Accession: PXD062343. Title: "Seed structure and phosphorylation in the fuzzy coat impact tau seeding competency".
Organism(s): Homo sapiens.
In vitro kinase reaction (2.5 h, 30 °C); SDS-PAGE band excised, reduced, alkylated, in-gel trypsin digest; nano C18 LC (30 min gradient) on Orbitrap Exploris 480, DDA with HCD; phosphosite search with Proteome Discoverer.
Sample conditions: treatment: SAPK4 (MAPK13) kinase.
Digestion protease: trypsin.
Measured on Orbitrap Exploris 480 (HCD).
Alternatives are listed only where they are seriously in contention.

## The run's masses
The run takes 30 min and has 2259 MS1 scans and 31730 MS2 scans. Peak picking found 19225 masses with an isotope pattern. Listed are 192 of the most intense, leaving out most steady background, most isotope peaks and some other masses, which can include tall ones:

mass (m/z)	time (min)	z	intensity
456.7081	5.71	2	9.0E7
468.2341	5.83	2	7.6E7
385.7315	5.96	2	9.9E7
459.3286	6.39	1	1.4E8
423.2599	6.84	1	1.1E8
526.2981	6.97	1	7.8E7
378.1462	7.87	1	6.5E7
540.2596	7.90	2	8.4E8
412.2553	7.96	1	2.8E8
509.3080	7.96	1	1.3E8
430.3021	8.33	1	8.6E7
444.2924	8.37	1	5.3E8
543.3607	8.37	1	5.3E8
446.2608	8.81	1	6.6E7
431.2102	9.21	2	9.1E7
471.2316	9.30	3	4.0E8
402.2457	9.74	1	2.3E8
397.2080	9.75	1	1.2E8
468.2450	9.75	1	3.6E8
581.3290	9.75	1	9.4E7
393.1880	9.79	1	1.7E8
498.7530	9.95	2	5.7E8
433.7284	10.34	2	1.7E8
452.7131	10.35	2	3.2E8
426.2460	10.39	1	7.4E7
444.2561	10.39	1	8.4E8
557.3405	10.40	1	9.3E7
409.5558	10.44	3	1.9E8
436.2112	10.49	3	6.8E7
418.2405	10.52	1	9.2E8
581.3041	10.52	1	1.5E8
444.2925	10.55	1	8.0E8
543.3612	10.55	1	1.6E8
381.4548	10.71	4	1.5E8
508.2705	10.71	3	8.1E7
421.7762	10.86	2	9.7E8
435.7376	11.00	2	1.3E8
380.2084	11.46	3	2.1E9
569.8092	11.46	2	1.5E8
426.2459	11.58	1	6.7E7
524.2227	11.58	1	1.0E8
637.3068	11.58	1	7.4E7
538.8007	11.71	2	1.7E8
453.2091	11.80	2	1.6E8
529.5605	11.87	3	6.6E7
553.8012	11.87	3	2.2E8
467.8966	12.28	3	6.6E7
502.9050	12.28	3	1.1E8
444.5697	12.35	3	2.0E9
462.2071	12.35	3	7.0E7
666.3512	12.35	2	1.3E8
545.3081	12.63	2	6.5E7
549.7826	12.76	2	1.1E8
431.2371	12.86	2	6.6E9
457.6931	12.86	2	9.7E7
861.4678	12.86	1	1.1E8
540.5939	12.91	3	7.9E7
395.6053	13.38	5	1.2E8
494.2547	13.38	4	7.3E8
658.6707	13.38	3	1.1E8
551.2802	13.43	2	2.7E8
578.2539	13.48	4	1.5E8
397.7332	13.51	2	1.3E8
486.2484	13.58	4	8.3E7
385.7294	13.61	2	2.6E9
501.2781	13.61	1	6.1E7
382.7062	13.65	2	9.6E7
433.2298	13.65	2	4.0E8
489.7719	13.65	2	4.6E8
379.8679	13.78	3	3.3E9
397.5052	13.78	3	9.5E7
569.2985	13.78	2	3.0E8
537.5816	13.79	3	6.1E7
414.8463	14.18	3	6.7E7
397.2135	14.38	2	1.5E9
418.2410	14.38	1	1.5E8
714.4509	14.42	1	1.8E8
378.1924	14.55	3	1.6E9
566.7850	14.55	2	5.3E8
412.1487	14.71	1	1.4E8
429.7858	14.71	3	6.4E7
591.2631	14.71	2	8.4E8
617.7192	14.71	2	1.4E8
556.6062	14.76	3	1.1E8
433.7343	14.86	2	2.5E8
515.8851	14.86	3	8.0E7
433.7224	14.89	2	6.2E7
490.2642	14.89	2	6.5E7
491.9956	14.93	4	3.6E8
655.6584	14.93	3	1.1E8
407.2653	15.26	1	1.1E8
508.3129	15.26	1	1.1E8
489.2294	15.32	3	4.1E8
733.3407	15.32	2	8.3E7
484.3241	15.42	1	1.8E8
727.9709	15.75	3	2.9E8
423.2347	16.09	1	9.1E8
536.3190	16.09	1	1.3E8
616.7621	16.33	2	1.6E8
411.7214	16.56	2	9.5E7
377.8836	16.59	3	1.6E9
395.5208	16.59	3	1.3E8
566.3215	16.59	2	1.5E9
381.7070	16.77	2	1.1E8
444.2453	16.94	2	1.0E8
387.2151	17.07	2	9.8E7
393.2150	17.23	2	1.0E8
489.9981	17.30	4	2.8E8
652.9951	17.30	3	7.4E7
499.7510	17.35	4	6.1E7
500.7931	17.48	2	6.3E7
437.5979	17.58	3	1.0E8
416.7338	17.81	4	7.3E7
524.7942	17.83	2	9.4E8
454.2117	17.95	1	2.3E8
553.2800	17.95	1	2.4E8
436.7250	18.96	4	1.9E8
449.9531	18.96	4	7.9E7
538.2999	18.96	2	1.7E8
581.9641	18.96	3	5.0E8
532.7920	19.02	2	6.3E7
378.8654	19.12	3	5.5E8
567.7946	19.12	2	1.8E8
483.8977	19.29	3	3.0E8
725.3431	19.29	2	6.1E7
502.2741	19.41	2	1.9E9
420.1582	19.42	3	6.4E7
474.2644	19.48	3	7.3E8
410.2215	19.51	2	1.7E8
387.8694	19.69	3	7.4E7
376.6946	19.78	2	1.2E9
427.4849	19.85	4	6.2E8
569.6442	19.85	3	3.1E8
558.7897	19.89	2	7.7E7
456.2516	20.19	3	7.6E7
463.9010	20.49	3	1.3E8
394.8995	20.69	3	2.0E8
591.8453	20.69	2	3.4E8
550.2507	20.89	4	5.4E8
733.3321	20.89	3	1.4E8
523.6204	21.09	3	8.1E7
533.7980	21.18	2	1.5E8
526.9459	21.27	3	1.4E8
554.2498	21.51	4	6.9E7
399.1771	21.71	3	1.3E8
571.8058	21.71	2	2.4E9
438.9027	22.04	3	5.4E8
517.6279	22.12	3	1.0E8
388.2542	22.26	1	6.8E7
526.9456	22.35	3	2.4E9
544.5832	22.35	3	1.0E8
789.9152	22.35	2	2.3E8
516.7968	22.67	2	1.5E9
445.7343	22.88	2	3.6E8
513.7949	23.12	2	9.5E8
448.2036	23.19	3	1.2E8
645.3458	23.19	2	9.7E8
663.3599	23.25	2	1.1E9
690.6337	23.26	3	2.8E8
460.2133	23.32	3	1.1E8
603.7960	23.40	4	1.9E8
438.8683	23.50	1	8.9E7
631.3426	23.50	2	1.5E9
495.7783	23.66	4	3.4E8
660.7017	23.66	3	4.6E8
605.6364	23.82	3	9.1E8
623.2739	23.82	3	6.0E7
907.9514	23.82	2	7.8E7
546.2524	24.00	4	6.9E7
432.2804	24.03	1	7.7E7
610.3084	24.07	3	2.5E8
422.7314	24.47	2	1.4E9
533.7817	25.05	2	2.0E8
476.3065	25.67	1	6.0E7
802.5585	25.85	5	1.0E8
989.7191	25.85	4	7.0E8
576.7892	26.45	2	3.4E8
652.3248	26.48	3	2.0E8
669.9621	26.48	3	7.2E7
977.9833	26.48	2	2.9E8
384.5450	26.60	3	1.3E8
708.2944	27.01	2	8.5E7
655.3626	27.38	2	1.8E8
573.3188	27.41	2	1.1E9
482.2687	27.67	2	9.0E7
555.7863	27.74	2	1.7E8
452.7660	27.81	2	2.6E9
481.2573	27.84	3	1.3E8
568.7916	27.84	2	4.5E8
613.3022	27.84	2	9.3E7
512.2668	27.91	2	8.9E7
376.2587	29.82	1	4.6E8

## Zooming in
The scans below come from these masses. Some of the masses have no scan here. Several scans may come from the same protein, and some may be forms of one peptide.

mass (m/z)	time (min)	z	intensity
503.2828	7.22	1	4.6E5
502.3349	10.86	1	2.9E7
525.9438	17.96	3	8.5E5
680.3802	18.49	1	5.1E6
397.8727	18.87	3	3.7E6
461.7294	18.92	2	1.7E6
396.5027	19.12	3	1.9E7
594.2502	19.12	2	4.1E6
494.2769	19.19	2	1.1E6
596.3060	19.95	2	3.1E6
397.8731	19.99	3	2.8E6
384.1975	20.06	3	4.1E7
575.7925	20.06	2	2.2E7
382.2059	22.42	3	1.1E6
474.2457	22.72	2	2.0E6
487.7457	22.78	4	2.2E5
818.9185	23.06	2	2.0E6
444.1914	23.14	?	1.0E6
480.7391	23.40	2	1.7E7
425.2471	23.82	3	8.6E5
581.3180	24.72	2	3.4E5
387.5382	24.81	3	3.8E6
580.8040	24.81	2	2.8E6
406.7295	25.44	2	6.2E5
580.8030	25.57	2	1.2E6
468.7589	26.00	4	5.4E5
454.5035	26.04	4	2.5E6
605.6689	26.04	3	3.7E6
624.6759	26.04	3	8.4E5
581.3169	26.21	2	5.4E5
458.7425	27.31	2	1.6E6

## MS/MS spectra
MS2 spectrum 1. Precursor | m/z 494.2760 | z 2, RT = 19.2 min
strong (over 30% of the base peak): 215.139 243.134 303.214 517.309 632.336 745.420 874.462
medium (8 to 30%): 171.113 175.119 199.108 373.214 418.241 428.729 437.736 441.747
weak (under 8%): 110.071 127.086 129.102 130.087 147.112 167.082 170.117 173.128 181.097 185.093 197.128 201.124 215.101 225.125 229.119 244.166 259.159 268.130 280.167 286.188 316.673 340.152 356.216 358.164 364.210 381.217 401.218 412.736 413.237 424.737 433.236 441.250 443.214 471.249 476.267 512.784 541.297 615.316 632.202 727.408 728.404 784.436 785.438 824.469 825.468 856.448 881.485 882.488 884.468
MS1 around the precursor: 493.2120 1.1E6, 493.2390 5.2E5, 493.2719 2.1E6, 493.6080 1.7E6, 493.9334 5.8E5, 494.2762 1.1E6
Annotation:
175.119,y1
303.214,y2
418.241,y3
517.309,y4
259.159,y4^2
632.336,y5
316.673,y5^2
745.420,y6
373.214,y6^2
874.462,y7
437.736,y7^2
243.134,b2
356.216,b3
471.249,b4
286.188,y2-NH3
401.218,y3-NH3
615.316,y5-NH3
727.408,y6-H2O
364.210,y6-H2O^2
856.448,y7-H2O
428.729,y7-H2O^2
225.125,b2-H2O
215.139,a2
201.124,internal-LD-CO
215.101,internal-DV
229.119,internal-LD
340.152,internal-ELD-H2O
358.164,internal-ELD
443.214,internal-LDVD
Likeliest peptide: LELDVDKR
Reliability: 99%
Source protein: Mitogen-activated protein kinase 13 (MAPK13, O15264)

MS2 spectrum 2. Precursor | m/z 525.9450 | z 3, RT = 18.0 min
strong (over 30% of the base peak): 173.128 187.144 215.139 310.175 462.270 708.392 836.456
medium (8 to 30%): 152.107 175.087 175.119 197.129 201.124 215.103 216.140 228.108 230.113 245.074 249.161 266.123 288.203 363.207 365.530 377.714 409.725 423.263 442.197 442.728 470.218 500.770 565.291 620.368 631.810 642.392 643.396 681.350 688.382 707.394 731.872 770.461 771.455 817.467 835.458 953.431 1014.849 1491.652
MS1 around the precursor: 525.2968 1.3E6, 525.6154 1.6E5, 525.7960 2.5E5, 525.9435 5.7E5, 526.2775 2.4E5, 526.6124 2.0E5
Annotation:
310.175,y2
423.263,y3
688.382,y5
631.810,y9^2
681.350,y10^2
731.872,y11^2
215.139,b2
565.291,y8-H2O^2
197.129,b2-H2O
187.144,a2
Likeliest peptide: LTVDEW(+15.99)KQHIYK
Reliability: 70%
Other possibilities: something else 30%
Source protein: Mitogen-activated protein kinase 13 (MAPK13, O15264), if the peptide is right

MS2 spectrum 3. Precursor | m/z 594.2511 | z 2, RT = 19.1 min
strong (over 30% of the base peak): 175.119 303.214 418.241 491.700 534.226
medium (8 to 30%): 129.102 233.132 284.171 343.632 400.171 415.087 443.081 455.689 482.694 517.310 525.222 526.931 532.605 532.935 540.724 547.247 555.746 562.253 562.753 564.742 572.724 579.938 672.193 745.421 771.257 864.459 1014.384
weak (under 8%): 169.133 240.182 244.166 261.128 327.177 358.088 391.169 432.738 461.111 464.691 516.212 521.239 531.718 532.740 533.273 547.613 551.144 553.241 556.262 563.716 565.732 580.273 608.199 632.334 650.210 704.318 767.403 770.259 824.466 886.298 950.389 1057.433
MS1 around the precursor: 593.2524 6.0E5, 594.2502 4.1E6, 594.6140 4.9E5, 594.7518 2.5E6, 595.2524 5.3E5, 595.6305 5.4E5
Relative to scan 1, the neutral mass is about 199.95 Da heavier. Shared peaks include that scan's y1, y2, y3, y4, y5 and y6. Moved by the same mass: scan 1's b2 to 443.081 (b3 here).
Annotation:
175.119,y1
303.214,y2
418.241,y3
517.310,y4
632.334,y5
745.421,y6
261.128,b2
443.081,b3
770.259,b6
233.132,a2
415.087,a3
562.253,parent-CH4SO^2
Likeliest peptide: M(+15.99)LELDVDKR plus an iron(III) ion in place of three protons (+52.911 Da), site not determined
Reliability: 90%
Source protein: Mitogen-activated protein kinase 13 (MAPK13, O15264)

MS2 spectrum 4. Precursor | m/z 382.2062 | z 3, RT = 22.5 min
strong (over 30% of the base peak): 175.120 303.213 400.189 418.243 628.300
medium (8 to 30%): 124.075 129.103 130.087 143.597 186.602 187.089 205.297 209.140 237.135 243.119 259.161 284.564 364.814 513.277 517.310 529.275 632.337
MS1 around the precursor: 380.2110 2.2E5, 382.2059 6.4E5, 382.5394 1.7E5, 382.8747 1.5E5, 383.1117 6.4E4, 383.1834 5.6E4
Compared with scan 1, this peptide measures about 157.06 Da heavier. Recurring here: scan 1's y1, y2, y3, y4, y4^2 and y5. Moved by the same mass: that scan's b2 to 400.189 (b3 here), b3 to 513.277 (b4 here), b4 to 628.300 (b5 here).
Annotation:
175.120,y1
303.213,y2
418.243,y3
517.310,y4
259.161,y4^2
632.337,y5
400.189,b3
513.277,b4
628.300,b5
143.597,y2-NH3^2
Likeliest peptide: (+26.02)-MLELDVDKR
Reliability: 90%
Source protein: Mitogen-activated protein kinase 13 (MAPK13, O15264)

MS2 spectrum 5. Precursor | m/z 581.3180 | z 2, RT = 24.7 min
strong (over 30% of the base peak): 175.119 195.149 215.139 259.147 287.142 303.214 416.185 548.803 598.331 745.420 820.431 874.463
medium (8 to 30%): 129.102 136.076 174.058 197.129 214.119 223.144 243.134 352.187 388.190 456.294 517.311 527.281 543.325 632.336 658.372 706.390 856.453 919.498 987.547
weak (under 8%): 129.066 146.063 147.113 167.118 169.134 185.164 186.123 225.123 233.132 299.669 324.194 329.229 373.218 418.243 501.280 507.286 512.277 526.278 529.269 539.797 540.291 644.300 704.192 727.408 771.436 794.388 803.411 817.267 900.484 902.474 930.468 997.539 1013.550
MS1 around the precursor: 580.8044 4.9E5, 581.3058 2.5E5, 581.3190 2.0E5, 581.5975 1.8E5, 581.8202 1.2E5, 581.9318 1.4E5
Annotation: no assignments
Likeliest peptide: none found

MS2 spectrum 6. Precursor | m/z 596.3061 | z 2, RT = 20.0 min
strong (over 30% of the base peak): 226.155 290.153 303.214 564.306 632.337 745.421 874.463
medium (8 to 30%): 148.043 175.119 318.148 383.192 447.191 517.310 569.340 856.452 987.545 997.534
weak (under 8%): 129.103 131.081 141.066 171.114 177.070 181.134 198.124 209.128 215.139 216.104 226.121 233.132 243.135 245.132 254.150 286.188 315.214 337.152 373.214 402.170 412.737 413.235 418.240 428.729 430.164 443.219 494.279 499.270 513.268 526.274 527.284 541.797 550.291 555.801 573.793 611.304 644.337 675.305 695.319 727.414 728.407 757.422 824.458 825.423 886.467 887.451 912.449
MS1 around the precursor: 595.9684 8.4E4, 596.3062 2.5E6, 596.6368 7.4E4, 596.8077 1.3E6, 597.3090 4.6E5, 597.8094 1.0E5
Compared with scan 3, the neutral mass is about 4.11 Da heavier. Shared peaks include that scan's y1, y2, y3, y4, y5 and y6. Shifted by that mass: that scan's b3 to 447.191.
Annotation:
175.119,y1
303.214,y2
418.240,y3
517.310,y4
632.337,y5
745.421,y6
373.214,y6^2
874.463,y7
987.545,y8
494.279,y8^2
318.148,b2
447.191,b3
675.305,b5
286.188,y2-NH3
727.414,y6-H2O
856.452,y7-H2O
428.729,y7-H2O^2
254.150,b2-CH4SO
383.192,b3-CH4SO
611.304,b5-CH4SO
177.070,a1
290.153,a2
564.306,parent-CH4SO^2
215.139,internal-LE-CO
243.135,internal-LE
Likeliest peptide: (+57.02)-M(+15.99)LELDVDKR
Reliability: 90%
Source protein: Mitogen-activated protein kinase 13 (MAPK13, O15264)

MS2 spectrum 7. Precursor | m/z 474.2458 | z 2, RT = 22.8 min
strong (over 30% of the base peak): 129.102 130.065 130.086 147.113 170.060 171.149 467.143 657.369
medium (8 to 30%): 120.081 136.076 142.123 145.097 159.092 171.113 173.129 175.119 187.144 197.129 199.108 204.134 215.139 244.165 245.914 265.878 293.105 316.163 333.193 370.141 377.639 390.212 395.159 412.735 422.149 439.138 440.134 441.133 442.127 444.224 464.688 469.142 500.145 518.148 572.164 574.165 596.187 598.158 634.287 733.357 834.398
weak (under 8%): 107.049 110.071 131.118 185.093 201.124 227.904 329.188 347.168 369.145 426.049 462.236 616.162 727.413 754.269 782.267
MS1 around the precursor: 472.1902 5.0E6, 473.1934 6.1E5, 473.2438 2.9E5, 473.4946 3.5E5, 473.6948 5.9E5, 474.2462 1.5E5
Annotation:
147.113,y1
333.193,y2
462.236,y3
634.287,y4
733.357,y5
834.398,y6
215.139,b2
129.102,y1-H2O
130.086,y1-NH3
316.163,y2-NH3
444.224,y3-H2O
197.129,b2-H2O
187.144,a2
159.092,immonium W
Likeliest peptide: LTVD(+57.02)EWK
Reliability: 75%
Other possibilities: something else 25%
Source protein: Mitogen-activated protein kinase 13 (MAPK13, O15264), if the peptide is right

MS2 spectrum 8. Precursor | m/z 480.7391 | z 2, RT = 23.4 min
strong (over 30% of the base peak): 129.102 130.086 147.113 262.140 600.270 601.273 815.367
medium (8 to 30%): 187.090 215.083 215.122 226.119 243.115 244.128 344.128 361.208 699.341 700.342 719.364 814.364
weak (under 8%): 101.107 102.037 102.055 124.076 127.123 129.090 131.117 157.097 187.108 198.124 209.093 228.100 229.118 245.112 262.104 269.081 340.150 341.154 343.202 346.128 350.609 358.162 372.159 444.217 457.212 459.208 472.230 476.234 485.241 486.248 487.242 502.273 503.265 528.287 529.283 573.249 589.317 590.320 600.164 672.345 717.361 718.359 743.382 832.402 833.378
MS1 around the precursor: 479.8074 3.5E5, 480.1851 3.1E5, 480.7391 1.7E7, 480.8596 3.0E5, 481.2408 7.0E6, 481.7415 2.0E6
Annotation:
147.113,y1
262.140,y2
361.208,y3
476.234,y4
589.317,y5
372.159,b3
485.241,b4
600.270,b5
699.341,b6
814.364,b7
129.102,y1-H2O
130.086,y1-NH3
244.128,y2-H2O
245.112,y2-NH3
459.208,y4-NH3
243.115,b2-H2O
472.230,parent-NH3^2
229.118,internal-LD
340.150,internal-E(-18.01)LD
101.107,immonium K
Likeliest peptide: M(+15.99)LE(-18.01)LDVDK
Reliability: 30%
Other possibilities: something else 70%
Source protein: Mitogen-activated protein kinase 13 (MAPK13, O15264), if the peptide is right

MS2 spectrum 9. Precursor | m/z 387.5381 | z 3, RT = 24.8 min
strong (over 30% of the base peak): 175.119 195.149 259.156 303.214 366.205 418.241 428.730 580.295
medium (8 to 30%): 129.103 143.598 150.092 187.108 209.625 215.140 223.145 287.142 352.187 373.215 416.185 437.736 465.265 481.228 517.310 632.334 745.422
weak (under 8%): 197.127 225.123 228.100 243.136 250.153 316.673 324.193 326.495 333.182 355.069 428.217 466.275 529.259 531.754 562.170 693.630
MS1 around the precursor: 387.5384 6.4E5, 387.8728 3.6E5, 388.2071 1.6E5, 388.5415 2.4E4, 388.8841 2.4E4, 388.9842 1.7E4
Against scan 4, this peptide measures about 16.00 Da heavier. The peaks in common include that scan's y1, y2, y3, y4, y4^2 and y5. Shifted by that mass: that scan's b3 to 416.185.
Annotation:
175.119,y1
303.214,y2
418.241,y3
209.625,y3^2
517.310,y4
259.156,y4^2
632.334,y5
316.673,y5^2
745.422,y6
373.215,y6^2
437.736,y7^2
287.142,b2
416.185,b3
143.598,y2-NH3^2
250.153,y4-H2O^2
428.730,y7-H2O^2
223.145,b2-CH4SO
352.187,b3-CH4SO
580.295,b5-CH4SO
366.205,parent-CH4SO^3
215.140,internal-LE-CO
225.123,internal-LE-H2O
243.136,internal-LE
Likeliest peptide: (+26.02)-M(+15.99)LELDVDKR
Reliability: 85%
Other possibilities: something else 15%
Source protein: Mitogen-activated protein kinase 13 (MAPK13, O15264)

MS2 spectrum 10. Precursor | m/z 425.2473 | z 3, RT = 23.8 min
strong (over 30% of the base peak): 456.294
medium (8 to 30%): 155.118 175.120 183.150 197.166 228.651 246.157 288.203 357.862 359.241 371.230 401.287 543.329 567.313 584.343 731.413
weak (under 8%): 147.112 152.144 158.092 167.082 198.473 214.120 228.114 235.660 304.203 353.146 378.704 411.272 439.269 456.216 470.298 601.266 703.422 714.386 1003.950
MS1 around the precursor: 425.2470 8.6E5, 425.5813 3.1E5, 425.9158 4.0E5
Annotation:
175.120,y1
246.157,y2
359.241,y3
456.294,y4
228.651,y4^2
543.329,y5
371.230,b3
470.298,b4
584.343,b5
731.413,b6
158.092,y1-NH3
439.269,y4-NH3
567.313,b5-NH3
714.386,b6-NH3
214.120,internal-VN
Likeliest peptide: KEIVNFSPIAR
Reliability: 99%
Source protein: Mitogen-activated protein kinase 13 (MAPK13, O15264)

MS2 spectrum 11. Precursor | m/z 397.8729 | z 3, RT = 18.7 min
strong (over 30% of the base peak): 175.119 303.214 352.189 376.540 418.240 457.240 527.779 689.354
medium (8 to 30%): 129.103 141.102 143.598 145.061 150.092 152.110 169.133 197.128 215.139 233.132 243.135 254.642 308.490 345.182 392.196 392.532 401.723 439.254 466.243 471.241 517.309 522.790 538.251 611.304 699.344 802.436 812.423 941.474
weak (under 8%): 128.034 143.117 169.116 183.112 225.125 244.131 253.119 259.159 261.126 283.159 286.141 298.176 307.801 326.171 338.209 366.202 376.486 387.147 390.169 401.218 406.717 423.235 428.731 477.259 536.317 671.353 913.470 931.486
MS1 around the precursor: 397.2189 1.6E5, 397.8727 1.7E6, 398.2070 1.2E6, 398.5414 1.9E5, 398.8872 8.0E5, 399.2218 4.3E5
The same neutral mass as scan 6, at another charge. A modification may sit on another residue here, which would move the fragments between the two sites. Recurring here: scan 6's y1, y2, y3 and y4.
Annotation:
175.119,y1
303.214,y2
152.110,y2^2
418.240,y3
517.309,y4
259.159,y4^2
689.354,y5
345.182,y5^2
802.436,y6
401.723,y6^2
931.486,y7
466.243,y7^2
522.790,y8^2
261.126,b2
390.169,b3
143.598,y2-NH3^2
401.218,y3-NH3
671.353,y5-H2O
913.470,y7-H2O
457.240,y7-H2O^2
197.128,b2-CH4SO
326.171,b3-CH4SO
439.254,b4-CH4SO
611.304,b5-CH4SO
233.132,a2
376.540,parent-CH4SO^3
392.196,parent-NH3^3
215.139,internal-LE-CO
225.125,internal-LE-H2O
243.135,internal-LE
244.131,internal-DK
286.141,internal-LD(+57.02)
387.147,internal-D(+57.02)VD
392.532,parent-NH3^3 isotope
Likeliest peptide: M(+15.99)LELD(+57.02)VDKR
Reliability: 90%
Source protein: Mitogen-activated protein kinase 13 (MAPK13, O15264)

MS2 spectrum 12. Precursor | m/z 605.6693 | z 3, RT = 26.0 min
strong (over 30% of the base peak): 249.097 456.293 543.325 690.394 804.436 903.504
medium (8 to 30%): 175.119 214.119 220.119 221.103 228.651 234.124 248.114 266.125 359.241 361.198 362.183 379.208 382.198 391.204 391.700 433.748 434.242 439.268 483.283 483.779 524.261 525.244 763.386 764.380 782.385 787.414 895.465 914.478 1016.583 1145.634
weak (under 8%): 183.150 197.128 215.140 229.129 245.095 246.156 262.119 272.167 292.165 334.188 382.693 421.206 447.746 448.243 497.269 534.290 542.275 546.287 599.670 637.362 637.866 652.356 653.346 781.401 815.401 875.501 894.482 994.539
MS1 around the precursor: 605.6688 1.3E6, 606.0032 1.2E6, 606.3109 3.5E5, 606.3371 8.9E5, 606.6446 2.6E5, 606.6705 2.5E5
Relative to scan 10, this peptide measures about 541.27 Da heavier. The peaks in common include scan 10's y1, y2, y3, y4, y4^2 and y5.
Annotation:
175.119,y1
246.156,y2
359.241,y3
456.293,y4
228.651,y4^2
543.325,y5
272.167,y5^2
690.394,y6
804.436,y7
903.504,y8
1016.583,y9
1145.634,y10
637.362,y11^2
266.125,b2
379.208,b3
542.275,b4
229.129,y2-NH3
439.268,y4-NH3
787.414,y7-NH3
248.114,b2-H2O
249.097,b2-NH3
361.198,b3-H2O
362.183,b3-NH3
524.261,b4-H2O
525.244,b4-NH3
652.356,b5-H2O
653.346,b5-NH3
781.401,b6-H2O
782.385,b6-NH3
391.204,b6-H2O^2
391.700,b6-NH3^2
894.482,b7-H2O
895.465,b7-NH3
447.746,b7-H2O^2
994.539,b8-NH3
599.670,parent-H2O^3
214.119,internal-VN
234.124,internal-NF-CO
262.119,internal-NF
292.165,internal-YK
421.206,internal-YKE
534.290,internal-IYKE
637.866,y11^2 isotope
Likeliest peptide: QHIYKEIVNFSPIAR
Reliability: 99%
Source protein: Mitogen-activated protein kinase 13 (MAPK13, O15264)

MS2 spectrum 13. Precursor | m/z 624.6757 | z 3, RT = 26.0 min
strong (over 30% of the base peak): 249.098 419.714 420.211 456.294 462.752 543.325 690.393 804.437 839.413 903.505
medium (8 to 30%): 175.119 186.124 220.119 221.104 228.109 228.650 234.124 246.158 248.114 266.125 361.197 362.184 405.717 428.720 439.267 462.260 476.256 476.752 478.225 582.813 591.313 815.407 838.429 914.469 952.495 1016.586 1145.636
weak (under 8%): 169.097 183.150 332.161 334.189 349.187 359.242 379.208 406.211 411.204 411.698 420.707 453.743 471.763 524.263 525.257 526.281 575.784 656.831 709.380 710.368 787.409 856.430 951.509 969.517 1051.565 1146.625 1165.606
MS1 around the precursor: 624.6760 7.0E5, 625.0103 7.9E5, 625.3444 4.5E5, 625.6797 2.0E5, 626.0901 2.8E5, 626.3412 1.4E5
Relative to scan 12, this peptide measures about 57.02 Da heavier. The peaks in common include scan 12's y4, y4^2, y5, y6, y7, y8, y9 and y10.
Annotation:
175.119,y1
246.158,y2
359.242,y3
456.294,y4
228.650,y4^2
543.325,y5
690.393,y6
804.437,y7
903.505,y8
1016.586,y9
1145.636,y10
266.125,b2
379.208,b3
856.430,b6
428.720,b6^2
969.517,b7
439.267,y4-NH3
787.409,y7-NH3
248.114,b2-H2O
249.098,b2-NH3
361.197,b3-H2O
362.184,b3-NH3
524.263,b4-H2O
709.380,b5-H2O
710.368,b5-NH3
838.429,b6-H2O
839.413,b6-NH3
419.714,b6-H2O^2
420.211,b6-NH3^2
951.509,b7-H2O
952.495,b7-NH3
476.256,b7-H2O^2
476.752,b7-NH3^2
1051.565,b8-NH3
526.281,b8-NH3^2
1165.606,b9-NH3
582.813,b9-H2O^2
656.831,b10-NH3^2
332.161,internal-FSP
349.187,internal-YK(+57.02)
591.313,internal-IYK(+57.02)E
Likeliest peptide: QHIYK(+57.02)EIVNFSPIAR
Reliability: 75%
Other possibilities: something else 25%
Source protein: Mitogen-activated protein kinase 13 (MAPK13, O15264), if the peptide is right

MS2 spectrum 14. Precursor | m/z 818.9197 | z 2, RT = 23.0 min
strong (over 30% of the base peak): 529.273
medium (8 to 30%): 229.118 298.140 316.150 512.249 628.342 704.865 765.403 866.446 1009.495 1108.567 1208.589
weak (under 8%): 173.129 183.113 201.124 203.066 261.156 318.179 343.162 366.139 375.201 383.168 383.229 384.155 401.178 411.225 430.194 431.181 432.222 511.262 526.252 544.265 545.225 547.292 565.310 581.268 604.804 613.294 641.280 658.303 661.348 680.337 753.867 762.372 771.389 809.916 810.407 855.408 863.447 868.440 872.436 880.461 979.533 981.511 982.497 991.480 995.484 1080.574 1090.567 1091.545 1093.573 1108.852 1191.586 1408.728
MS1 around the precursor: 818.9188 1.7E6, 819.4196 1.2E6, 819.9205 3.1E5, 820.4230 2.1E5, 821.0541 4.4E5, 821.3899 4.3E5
Annotation: no assignments
Likeliest peptide: not identified

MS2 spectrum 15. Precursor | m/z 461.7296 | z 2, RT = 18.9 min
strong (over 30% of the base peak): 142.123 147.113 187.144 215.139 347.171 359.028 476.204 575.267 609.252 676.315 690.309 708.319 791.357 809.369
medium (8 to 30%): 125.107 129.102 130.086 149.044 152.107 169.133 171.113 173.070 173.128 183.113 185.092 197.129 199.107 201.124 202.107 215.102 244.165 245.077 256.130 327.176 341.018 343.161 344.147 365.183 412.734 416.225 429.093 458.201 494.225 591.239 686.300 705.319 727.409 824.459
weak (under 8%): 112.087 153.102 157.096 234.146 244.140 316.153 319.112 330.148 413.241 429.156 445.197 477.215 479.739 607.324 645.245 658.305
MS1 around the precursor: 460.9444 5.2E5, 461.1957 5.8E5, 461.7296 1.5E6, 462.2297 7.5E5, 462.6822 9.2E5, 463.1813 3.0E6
Annotation:
147.113,y1
365.183,y2
494.225,y3
609.252,y4
708.319,y5
809.369,y6
215.139,b2
129.102,y1-H2O
130.086,y1-NH3
347.171,y2-H2O
591.239,y4-H2O
690.309,y5-H2O
791.357,y6-H2O
197.129,b2-H2O
187.144,a2
316.153,internal-TVD
344.147,internal-VDE
Likeliest peptide: LTVDEW(+31.99)K
Reliability: 90%
Source protein: Mitogen-activated protein kinase 13 (MAPK13, O15264)

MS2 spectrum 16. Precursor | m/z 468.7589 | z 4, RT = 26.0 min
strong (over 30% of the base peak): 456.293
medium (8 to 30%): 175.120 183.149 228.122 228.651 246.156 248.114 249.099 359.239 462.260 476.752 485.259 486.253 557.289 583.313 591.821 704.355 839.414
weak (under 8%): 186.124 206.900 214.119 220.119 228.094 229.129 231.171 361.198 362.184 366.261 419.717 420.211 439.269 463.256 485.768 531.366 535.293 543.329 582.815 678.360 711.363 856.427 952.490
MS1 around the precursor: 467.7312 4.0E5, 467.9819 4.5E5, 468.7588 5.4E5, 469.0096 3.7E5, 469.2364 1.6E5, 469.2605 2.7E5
Annotation:
175.120,y1
246.156,y2
359.239,y3
456.293,y4
228.651,y4^2
543.329,y5
856.427,b6
485.259,b7^2
591.821,b9^2
229.129,y2-NH3
439.269,y4-NH3
248.114,b2-H2O
249.099,b2-NH3
361.198,b3-H2O
362.184,b3-NH3
839.414,b6-NH3
419.717,b6-H2O^2
420.211,b6-NH3^2
952.490,b7-NH3
476.752,b7-NH3^2
582.815,b9-H2O^2
583.313,b9-NH3^2
186.124,internal-VN-CO
214.119,internal-VN
Likeliest peptide: QHIYK(+57.02)EIVNFSPIAR
Reliability: 40%
Other possibilities: QHIYKE(+57.02)IVNFSPIAR 35%; something else 25%
Source protein: Mitogen-activated protein kinase 13 (MAPK13, O15264), if the peptide is right

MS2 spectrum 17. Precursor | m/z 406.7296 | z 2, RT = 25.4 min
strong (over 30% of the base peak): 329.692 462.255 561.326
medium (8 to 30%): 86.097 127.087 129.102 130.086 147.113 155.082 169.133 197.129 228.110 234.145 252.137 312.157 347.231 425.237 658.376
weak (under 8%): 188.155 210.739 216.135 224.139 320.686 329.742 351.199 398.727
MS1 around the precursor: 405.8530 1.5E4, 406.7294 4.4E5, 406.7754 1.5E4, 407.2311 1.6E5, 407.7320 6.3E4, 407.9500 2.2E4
Annotation:
147.113,y1
462.255,y4
561.326,y5
658.376,y6
329.692,y6^2
155.082,b2
252.137,b3
351.199,b4
129.102,y1-H2O
130.086,y1-NH3
320.686,y6-H2O^2
127.087,a2
224.139,a3
169.133,internal-PV-CO
197.129,internal-PV
86.097,immonium L/I
Likeliest peptide: PGPVSDLK
Reliability: 95%
Source protein: Titin (TTN, Q8WZ42)

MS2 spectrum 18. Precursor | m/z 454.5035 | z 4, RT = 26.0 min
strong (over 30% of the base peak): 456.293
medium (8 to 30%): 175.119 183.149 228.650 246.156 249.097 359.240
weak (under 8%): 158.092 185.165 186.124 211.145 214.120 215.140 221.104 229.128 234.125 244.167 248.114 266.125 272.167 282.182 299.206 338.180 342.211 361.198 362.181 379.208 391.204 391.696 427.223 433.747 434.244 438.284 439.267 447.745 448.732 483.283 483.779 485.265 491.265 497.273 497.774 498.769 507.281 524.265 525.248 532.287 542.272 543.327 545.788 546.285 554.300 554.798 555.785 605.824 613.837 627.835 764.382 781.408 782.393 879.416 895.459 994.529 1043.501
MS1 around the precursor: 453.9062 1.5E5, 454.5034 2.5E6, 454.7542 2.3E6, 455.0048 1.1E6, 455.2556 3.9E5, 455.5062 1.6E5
The same neutral mass as scan 12, in a different charge state and at about the same time. Shared peaks include that scan's b4, y1, y2, y3, y4, y4^2, y5 and y5^2.
Annotation:
175.119,y1
246.156,y2
359.240,y3
456.293,y4
228.650,y4^2
543.327,y5
272.167,y5^2
266.125,b2
379.208,b3
542.272,b4
158.092,y1-NH3
229.128,y2-NH3
342.211,y3-NH3
438.284,y4-H2O
439.267,y4-NH3
248.114,b2-H2O
249.097,b2-NH3
361.198,b3-H2O
362.181,b3-NH3
524.265,b4-H2O
525.248,b4-NH3
781.408,b6-H2O
782.393,b6-NH3
391.204,b6-H2O^2
391.696,b6-NH3^2
895.459,b7-NH3
447.745,b7-H2O^2
994.529,b8-NH3
497.273,b8-H2O^2
497.774,b8-NH3^2
554.300,b9-H2O^2
554.798,b9-NH3^2
627.835,b10-H2O^2
183.149,internal-PI-CO
186.124,internal-VN-CO
211.145,internal-PI
214.120,internal-VN
282.182,internal-PIA
Likeliest peptide: QHIYKEIVNFSPIAR
Reliability: 99%
Source protein: Mitogen-activated protein kinase 13 (MAPK13, O15264)

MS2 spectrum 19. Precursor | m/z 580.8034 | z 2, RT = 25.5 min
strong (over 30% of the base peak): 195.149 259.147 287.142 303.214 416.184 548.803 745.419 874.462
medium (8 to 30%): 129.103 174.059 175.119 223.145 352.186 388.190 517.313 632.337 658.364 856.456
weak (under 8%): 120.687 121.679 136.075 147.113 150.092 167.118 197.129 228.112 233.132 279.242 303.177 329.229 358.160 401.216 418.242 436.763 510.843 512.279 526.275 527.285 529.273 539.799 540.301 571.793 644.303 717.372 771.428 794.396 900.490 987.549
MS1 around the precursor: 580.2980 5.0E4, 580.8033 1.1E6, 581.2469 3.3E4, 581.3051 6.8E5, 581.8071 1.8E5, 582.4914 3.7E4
The same neutral mass as scan 9, at another charge. The peaks in common include scan 9's b2, b3, y1, y2, y3, y4, y5 and y6.
Annotation:
175.119,y1
303.214,y2
418.242,y3
517.313,y4
632.337,y5
745.419,y6
874.462,y7
987.549,y8
174.059,b1
287.142,b2
416.184,b3
529.273,b4
644.303,b5
401.216,y3-NH3
856.456,y7-H2O
223.145,b2-CH4SO
352.186,b3-CH4SO
794.396,b7-CH4SO
259.147,a2
388.190,a3
548.803,parent-CH4SO^2
571.793,parent-H2O^2
358.160,internal-ELD
Likeliest peptide: (+26.02)-M(+15.99)LELDVDKR
Reliability: 90%
Source protein: Mitogen-activated protein kinase 13 (MAPK13, O15264)

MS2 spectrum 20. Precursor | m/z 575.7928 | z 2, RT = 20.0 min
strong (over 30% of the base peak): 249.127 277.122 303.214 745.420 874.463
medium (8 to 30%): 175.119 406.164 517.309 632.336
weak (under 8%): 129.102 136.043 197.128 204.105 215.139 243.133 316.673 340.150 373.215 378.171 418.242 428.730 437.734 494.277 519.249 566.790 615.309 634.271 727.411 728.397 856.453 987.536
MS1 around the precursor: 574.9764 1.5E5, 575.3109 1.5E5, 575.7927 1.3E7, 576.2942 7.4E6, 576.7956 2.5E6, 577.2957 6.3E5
Against scan 4, this peptide measures about 5.97 Da heavier. Shared peaks include that scan's y1, y2, y3, y4 and y5. Moved by the same mass: that scan's b3 to 406.164, b4 to 519.249, b5 to 634.271.
Annotation:
175.119,y1
303.214,y2
418.242,y3
517.309,y4
632.336,y5
316.673,y5^2
745.420,y6
373.215,y6^2
874.463,y7
437.734,y7^2
494.277,y8^2
277.122,b2
406.164,b3
519.249,b4
634.271,b5
615.309,y5-NH3
727.411,y6-H2O
728.397,y6-NH3
856.453,y7-H2O
428.730,y7-H2O^2
136.043,a1
249.127,a2
378.171,a3
566.790,parent-H2O^2
215.139,internal-LE-CO
243.133,internal-LE
Likeliest peptide: M(+31.99)LELDVDKR
Reliability: 90%
Source protein: Mitogen-activated protein kinase 13 (MAPK13, O15264)

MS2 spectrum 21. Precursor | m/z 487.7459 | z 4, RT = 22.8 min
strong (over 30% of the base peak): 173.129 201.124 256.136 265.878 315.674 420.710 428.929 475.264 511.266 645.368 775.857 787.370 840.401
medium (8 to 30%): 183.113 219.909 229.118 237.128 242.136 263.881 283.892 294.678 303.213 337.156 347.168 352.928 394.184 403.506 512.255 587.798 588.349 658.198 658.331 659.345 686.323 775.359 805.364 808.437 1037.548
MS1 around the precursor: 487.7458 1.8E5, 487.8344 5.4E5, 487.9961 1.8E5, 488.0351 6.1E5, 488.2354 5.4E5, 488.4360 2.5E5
Annotation: no assignments
Likeliest peptide: no confident match

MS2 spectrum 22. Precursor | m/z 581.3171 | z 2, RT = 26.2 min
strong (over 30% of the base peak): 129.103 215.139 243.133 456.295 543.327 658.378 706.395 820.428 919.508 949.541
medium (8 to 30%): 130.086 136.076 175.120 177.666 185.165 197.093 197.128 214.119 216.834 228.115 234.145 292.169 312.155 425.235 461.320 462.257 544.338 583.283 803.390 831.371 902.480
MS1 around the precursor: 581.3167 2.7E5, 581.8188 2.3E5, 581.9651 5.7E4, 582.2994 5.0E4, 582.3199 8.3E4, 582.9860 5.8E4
Annotation: no assignments
Likeliest peptide: unassigned

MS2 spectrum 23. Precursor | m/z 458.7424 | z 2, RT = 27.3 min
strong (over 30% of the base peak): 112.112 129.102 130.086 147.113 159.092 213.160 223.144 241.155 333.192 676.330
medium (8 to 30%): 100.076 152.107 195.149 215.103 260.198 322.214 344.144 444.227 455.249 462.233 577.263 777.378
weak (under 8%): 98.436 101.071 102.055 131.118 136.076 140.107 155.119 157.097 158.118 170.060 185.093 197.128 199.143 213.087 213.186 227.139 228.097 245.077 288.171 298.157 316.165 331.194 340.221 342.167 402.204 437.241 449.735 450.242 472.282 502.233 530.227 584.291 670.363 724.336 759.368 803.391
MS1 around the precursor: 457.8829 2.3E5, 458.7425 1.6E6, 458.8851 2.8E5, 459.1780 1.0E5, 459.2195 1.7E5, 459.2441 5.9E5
Annotation:
147.113,y1
333.192,y2
462.233,y3
577.263,y4
676.330,y5
777.378,y6
140.107,b1
241.155,b2
340.221,b3
455.249,b4
584.291,b5
129.102,y1-H2O
130.086,y1-NH3
316.165,y2-NH3
444.227,y3-H2O
759.368,y6-H2O
223.144,b2-H2O
322.214,b3-H2O
437.241,b4-H2O
112.112,a1
213.160,a2
449.735,parent-H2O^2
215.103,internal-VD
245.077,internal-DE
344.144,internal-VDE
530.227,internal-VDEW
102.055,immonium E
159.092,immonium W
Likeliest peptide: (+26.02)-LTVDEWK
Reliability: 90%
Source protein: Mitogen-activated protein kinase 13 (MAPK13, O15264)

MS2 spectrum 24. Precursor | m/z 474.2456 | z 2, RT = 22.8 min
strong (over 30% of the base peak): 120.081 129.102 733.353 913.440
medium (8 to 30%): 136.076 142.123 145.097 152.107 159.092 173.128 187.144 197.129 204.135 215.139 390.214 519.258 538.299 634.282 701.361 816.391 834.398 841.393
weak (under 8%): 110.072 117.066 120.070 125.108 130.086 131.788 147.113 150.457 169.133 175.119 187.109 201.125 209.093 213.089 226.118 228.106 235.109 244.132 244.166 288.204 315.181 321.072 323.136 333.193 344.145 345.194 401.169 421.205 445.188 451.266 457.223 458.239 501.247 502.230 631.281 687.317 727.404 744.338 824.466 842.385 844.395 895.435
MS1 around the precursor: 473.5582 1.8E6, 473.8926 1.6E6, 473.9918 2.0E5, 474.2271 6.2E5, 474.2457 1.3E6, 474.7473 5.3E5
Relative to scan 15, this peptide measures about 25.03 Da heavier. Shared peaks include that scan's b2 and y1. Shifted by that mass: scan 15's y3 to 519.258, y4 to 634.282, y5 to 733.353, y6 to 834.398.
Annotation:
147.113,y1
333.193,y2
519.258,y3
634.282,y4
733.353,y5
834.398,y6
215.139,b2
129.102,y1-H2O
130.086,y1-NH3
315.181,y2-H2O
501.247,y3-H2O
502.230,y3-NH3
816.391,y6-H2O
197.129,b2-H2O
187.144,a2
401.169,internal-VDE(+57.02)
159.092,immonium W
Likeliest peptide: LTVDE(+57.02)WK
Reliability: 75%
Other possibilities: something else 25%
Source protein: Mitogen-activated protein kinase 13 (MAPK13, O15264), if the peptide is right

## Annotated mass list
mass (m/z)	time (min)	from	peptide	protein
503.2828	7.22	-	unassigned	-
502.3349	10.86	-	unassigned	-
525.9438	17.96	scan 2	LTVDEW(+15.99)KQHIYK (uncertain)	MAPK13, if the peptide is right
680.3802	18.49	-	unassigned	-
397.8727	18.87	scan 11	M(+15.99)LELD(+57.02)VDKR	MAPK13
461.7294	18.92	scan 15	LTVDEW(+31.99)K	MAPK13
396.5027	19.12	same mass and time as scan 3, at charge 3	M(+15.99)LELDVDKR and an iron(III) ion in place of three protons (+52.911 Da), position not fixed by the fragments	MAPK13
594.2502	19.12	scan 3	M(+15.99)LELDVDKR with an iron(III) ion in place of three protons (+52.911 Da) (unlocalised)	MAPK13
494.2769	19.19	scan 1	LELDVDKR	MAPK13
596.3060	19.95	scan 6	(+57.02)-M(+15.99)LELDVDKR	MAPK13
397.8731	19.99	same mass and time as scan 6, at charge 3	(+57.02)-M(+15.99)LELDVDKR	MAPK13
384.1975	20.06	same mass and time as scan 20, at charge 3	M(+31.99)LELDVDKR	MAPK13
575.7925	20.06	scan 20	M(+31.99)LELDVDKR	MAPK13
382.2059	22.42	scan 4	(+26.02)-MLELDVDKR	MAPK13
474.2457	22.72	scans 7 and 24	LTVD(+57.02)EWK (uncertain)	MAPK13, if the peptide is right
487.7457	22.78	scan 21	unassigned	-
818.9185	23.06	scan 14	unassigned	-
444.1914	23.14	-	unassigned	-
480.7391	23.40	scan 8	M(+15.99)LE(-18.01)LDVDK (only a guess)	MAPK13, if the peptide is right
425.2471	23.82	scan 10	KEIVNFSPIAR	MAPK13
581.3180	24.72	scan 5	unassigned	-
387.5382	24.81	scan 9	(+26.02)-M(+15.99)LELDVDKR	MAPK13
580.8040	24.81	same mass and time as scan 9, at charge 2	(+26.02)-M(+15.99)LELDVDKR	MAPK13
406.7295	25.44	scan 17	PGPVSDLK	TTN
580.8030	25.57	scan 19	(+26.02)-M(+15.99)LELDVDKR	MAPK13
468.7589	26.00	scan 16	QHIYK(+57.02)EIVNFSPIAR (only a guess)	MAPK13, if the peptide is right
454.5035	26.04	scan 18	QHIYKEIVNFSPIAR	MAPK13
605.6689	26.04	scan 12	QHIYKEIVNFSPIAR	MAPK13
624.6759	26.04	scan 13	QHIYK(+57.02)EIVNFSPIAR (uncertain)	MAPK13, if the peptide is right
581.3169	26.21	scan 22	unassigned	-
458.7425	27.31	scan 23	(+26.02)-LTVDEWK	MAPK13

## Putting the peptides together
- Scans 1, 3, 4, 6, 9, 10, 11, 12, 15, 18, 19, 20 and 23: 5 peptides of Mitogen-activated protein kinase 13 (MAPK13, O15264). These scans cover residues 288-296 and 333-354 of its 365 residues. Scans 2, 7, 8, 13, 16 and 24 may belong here too.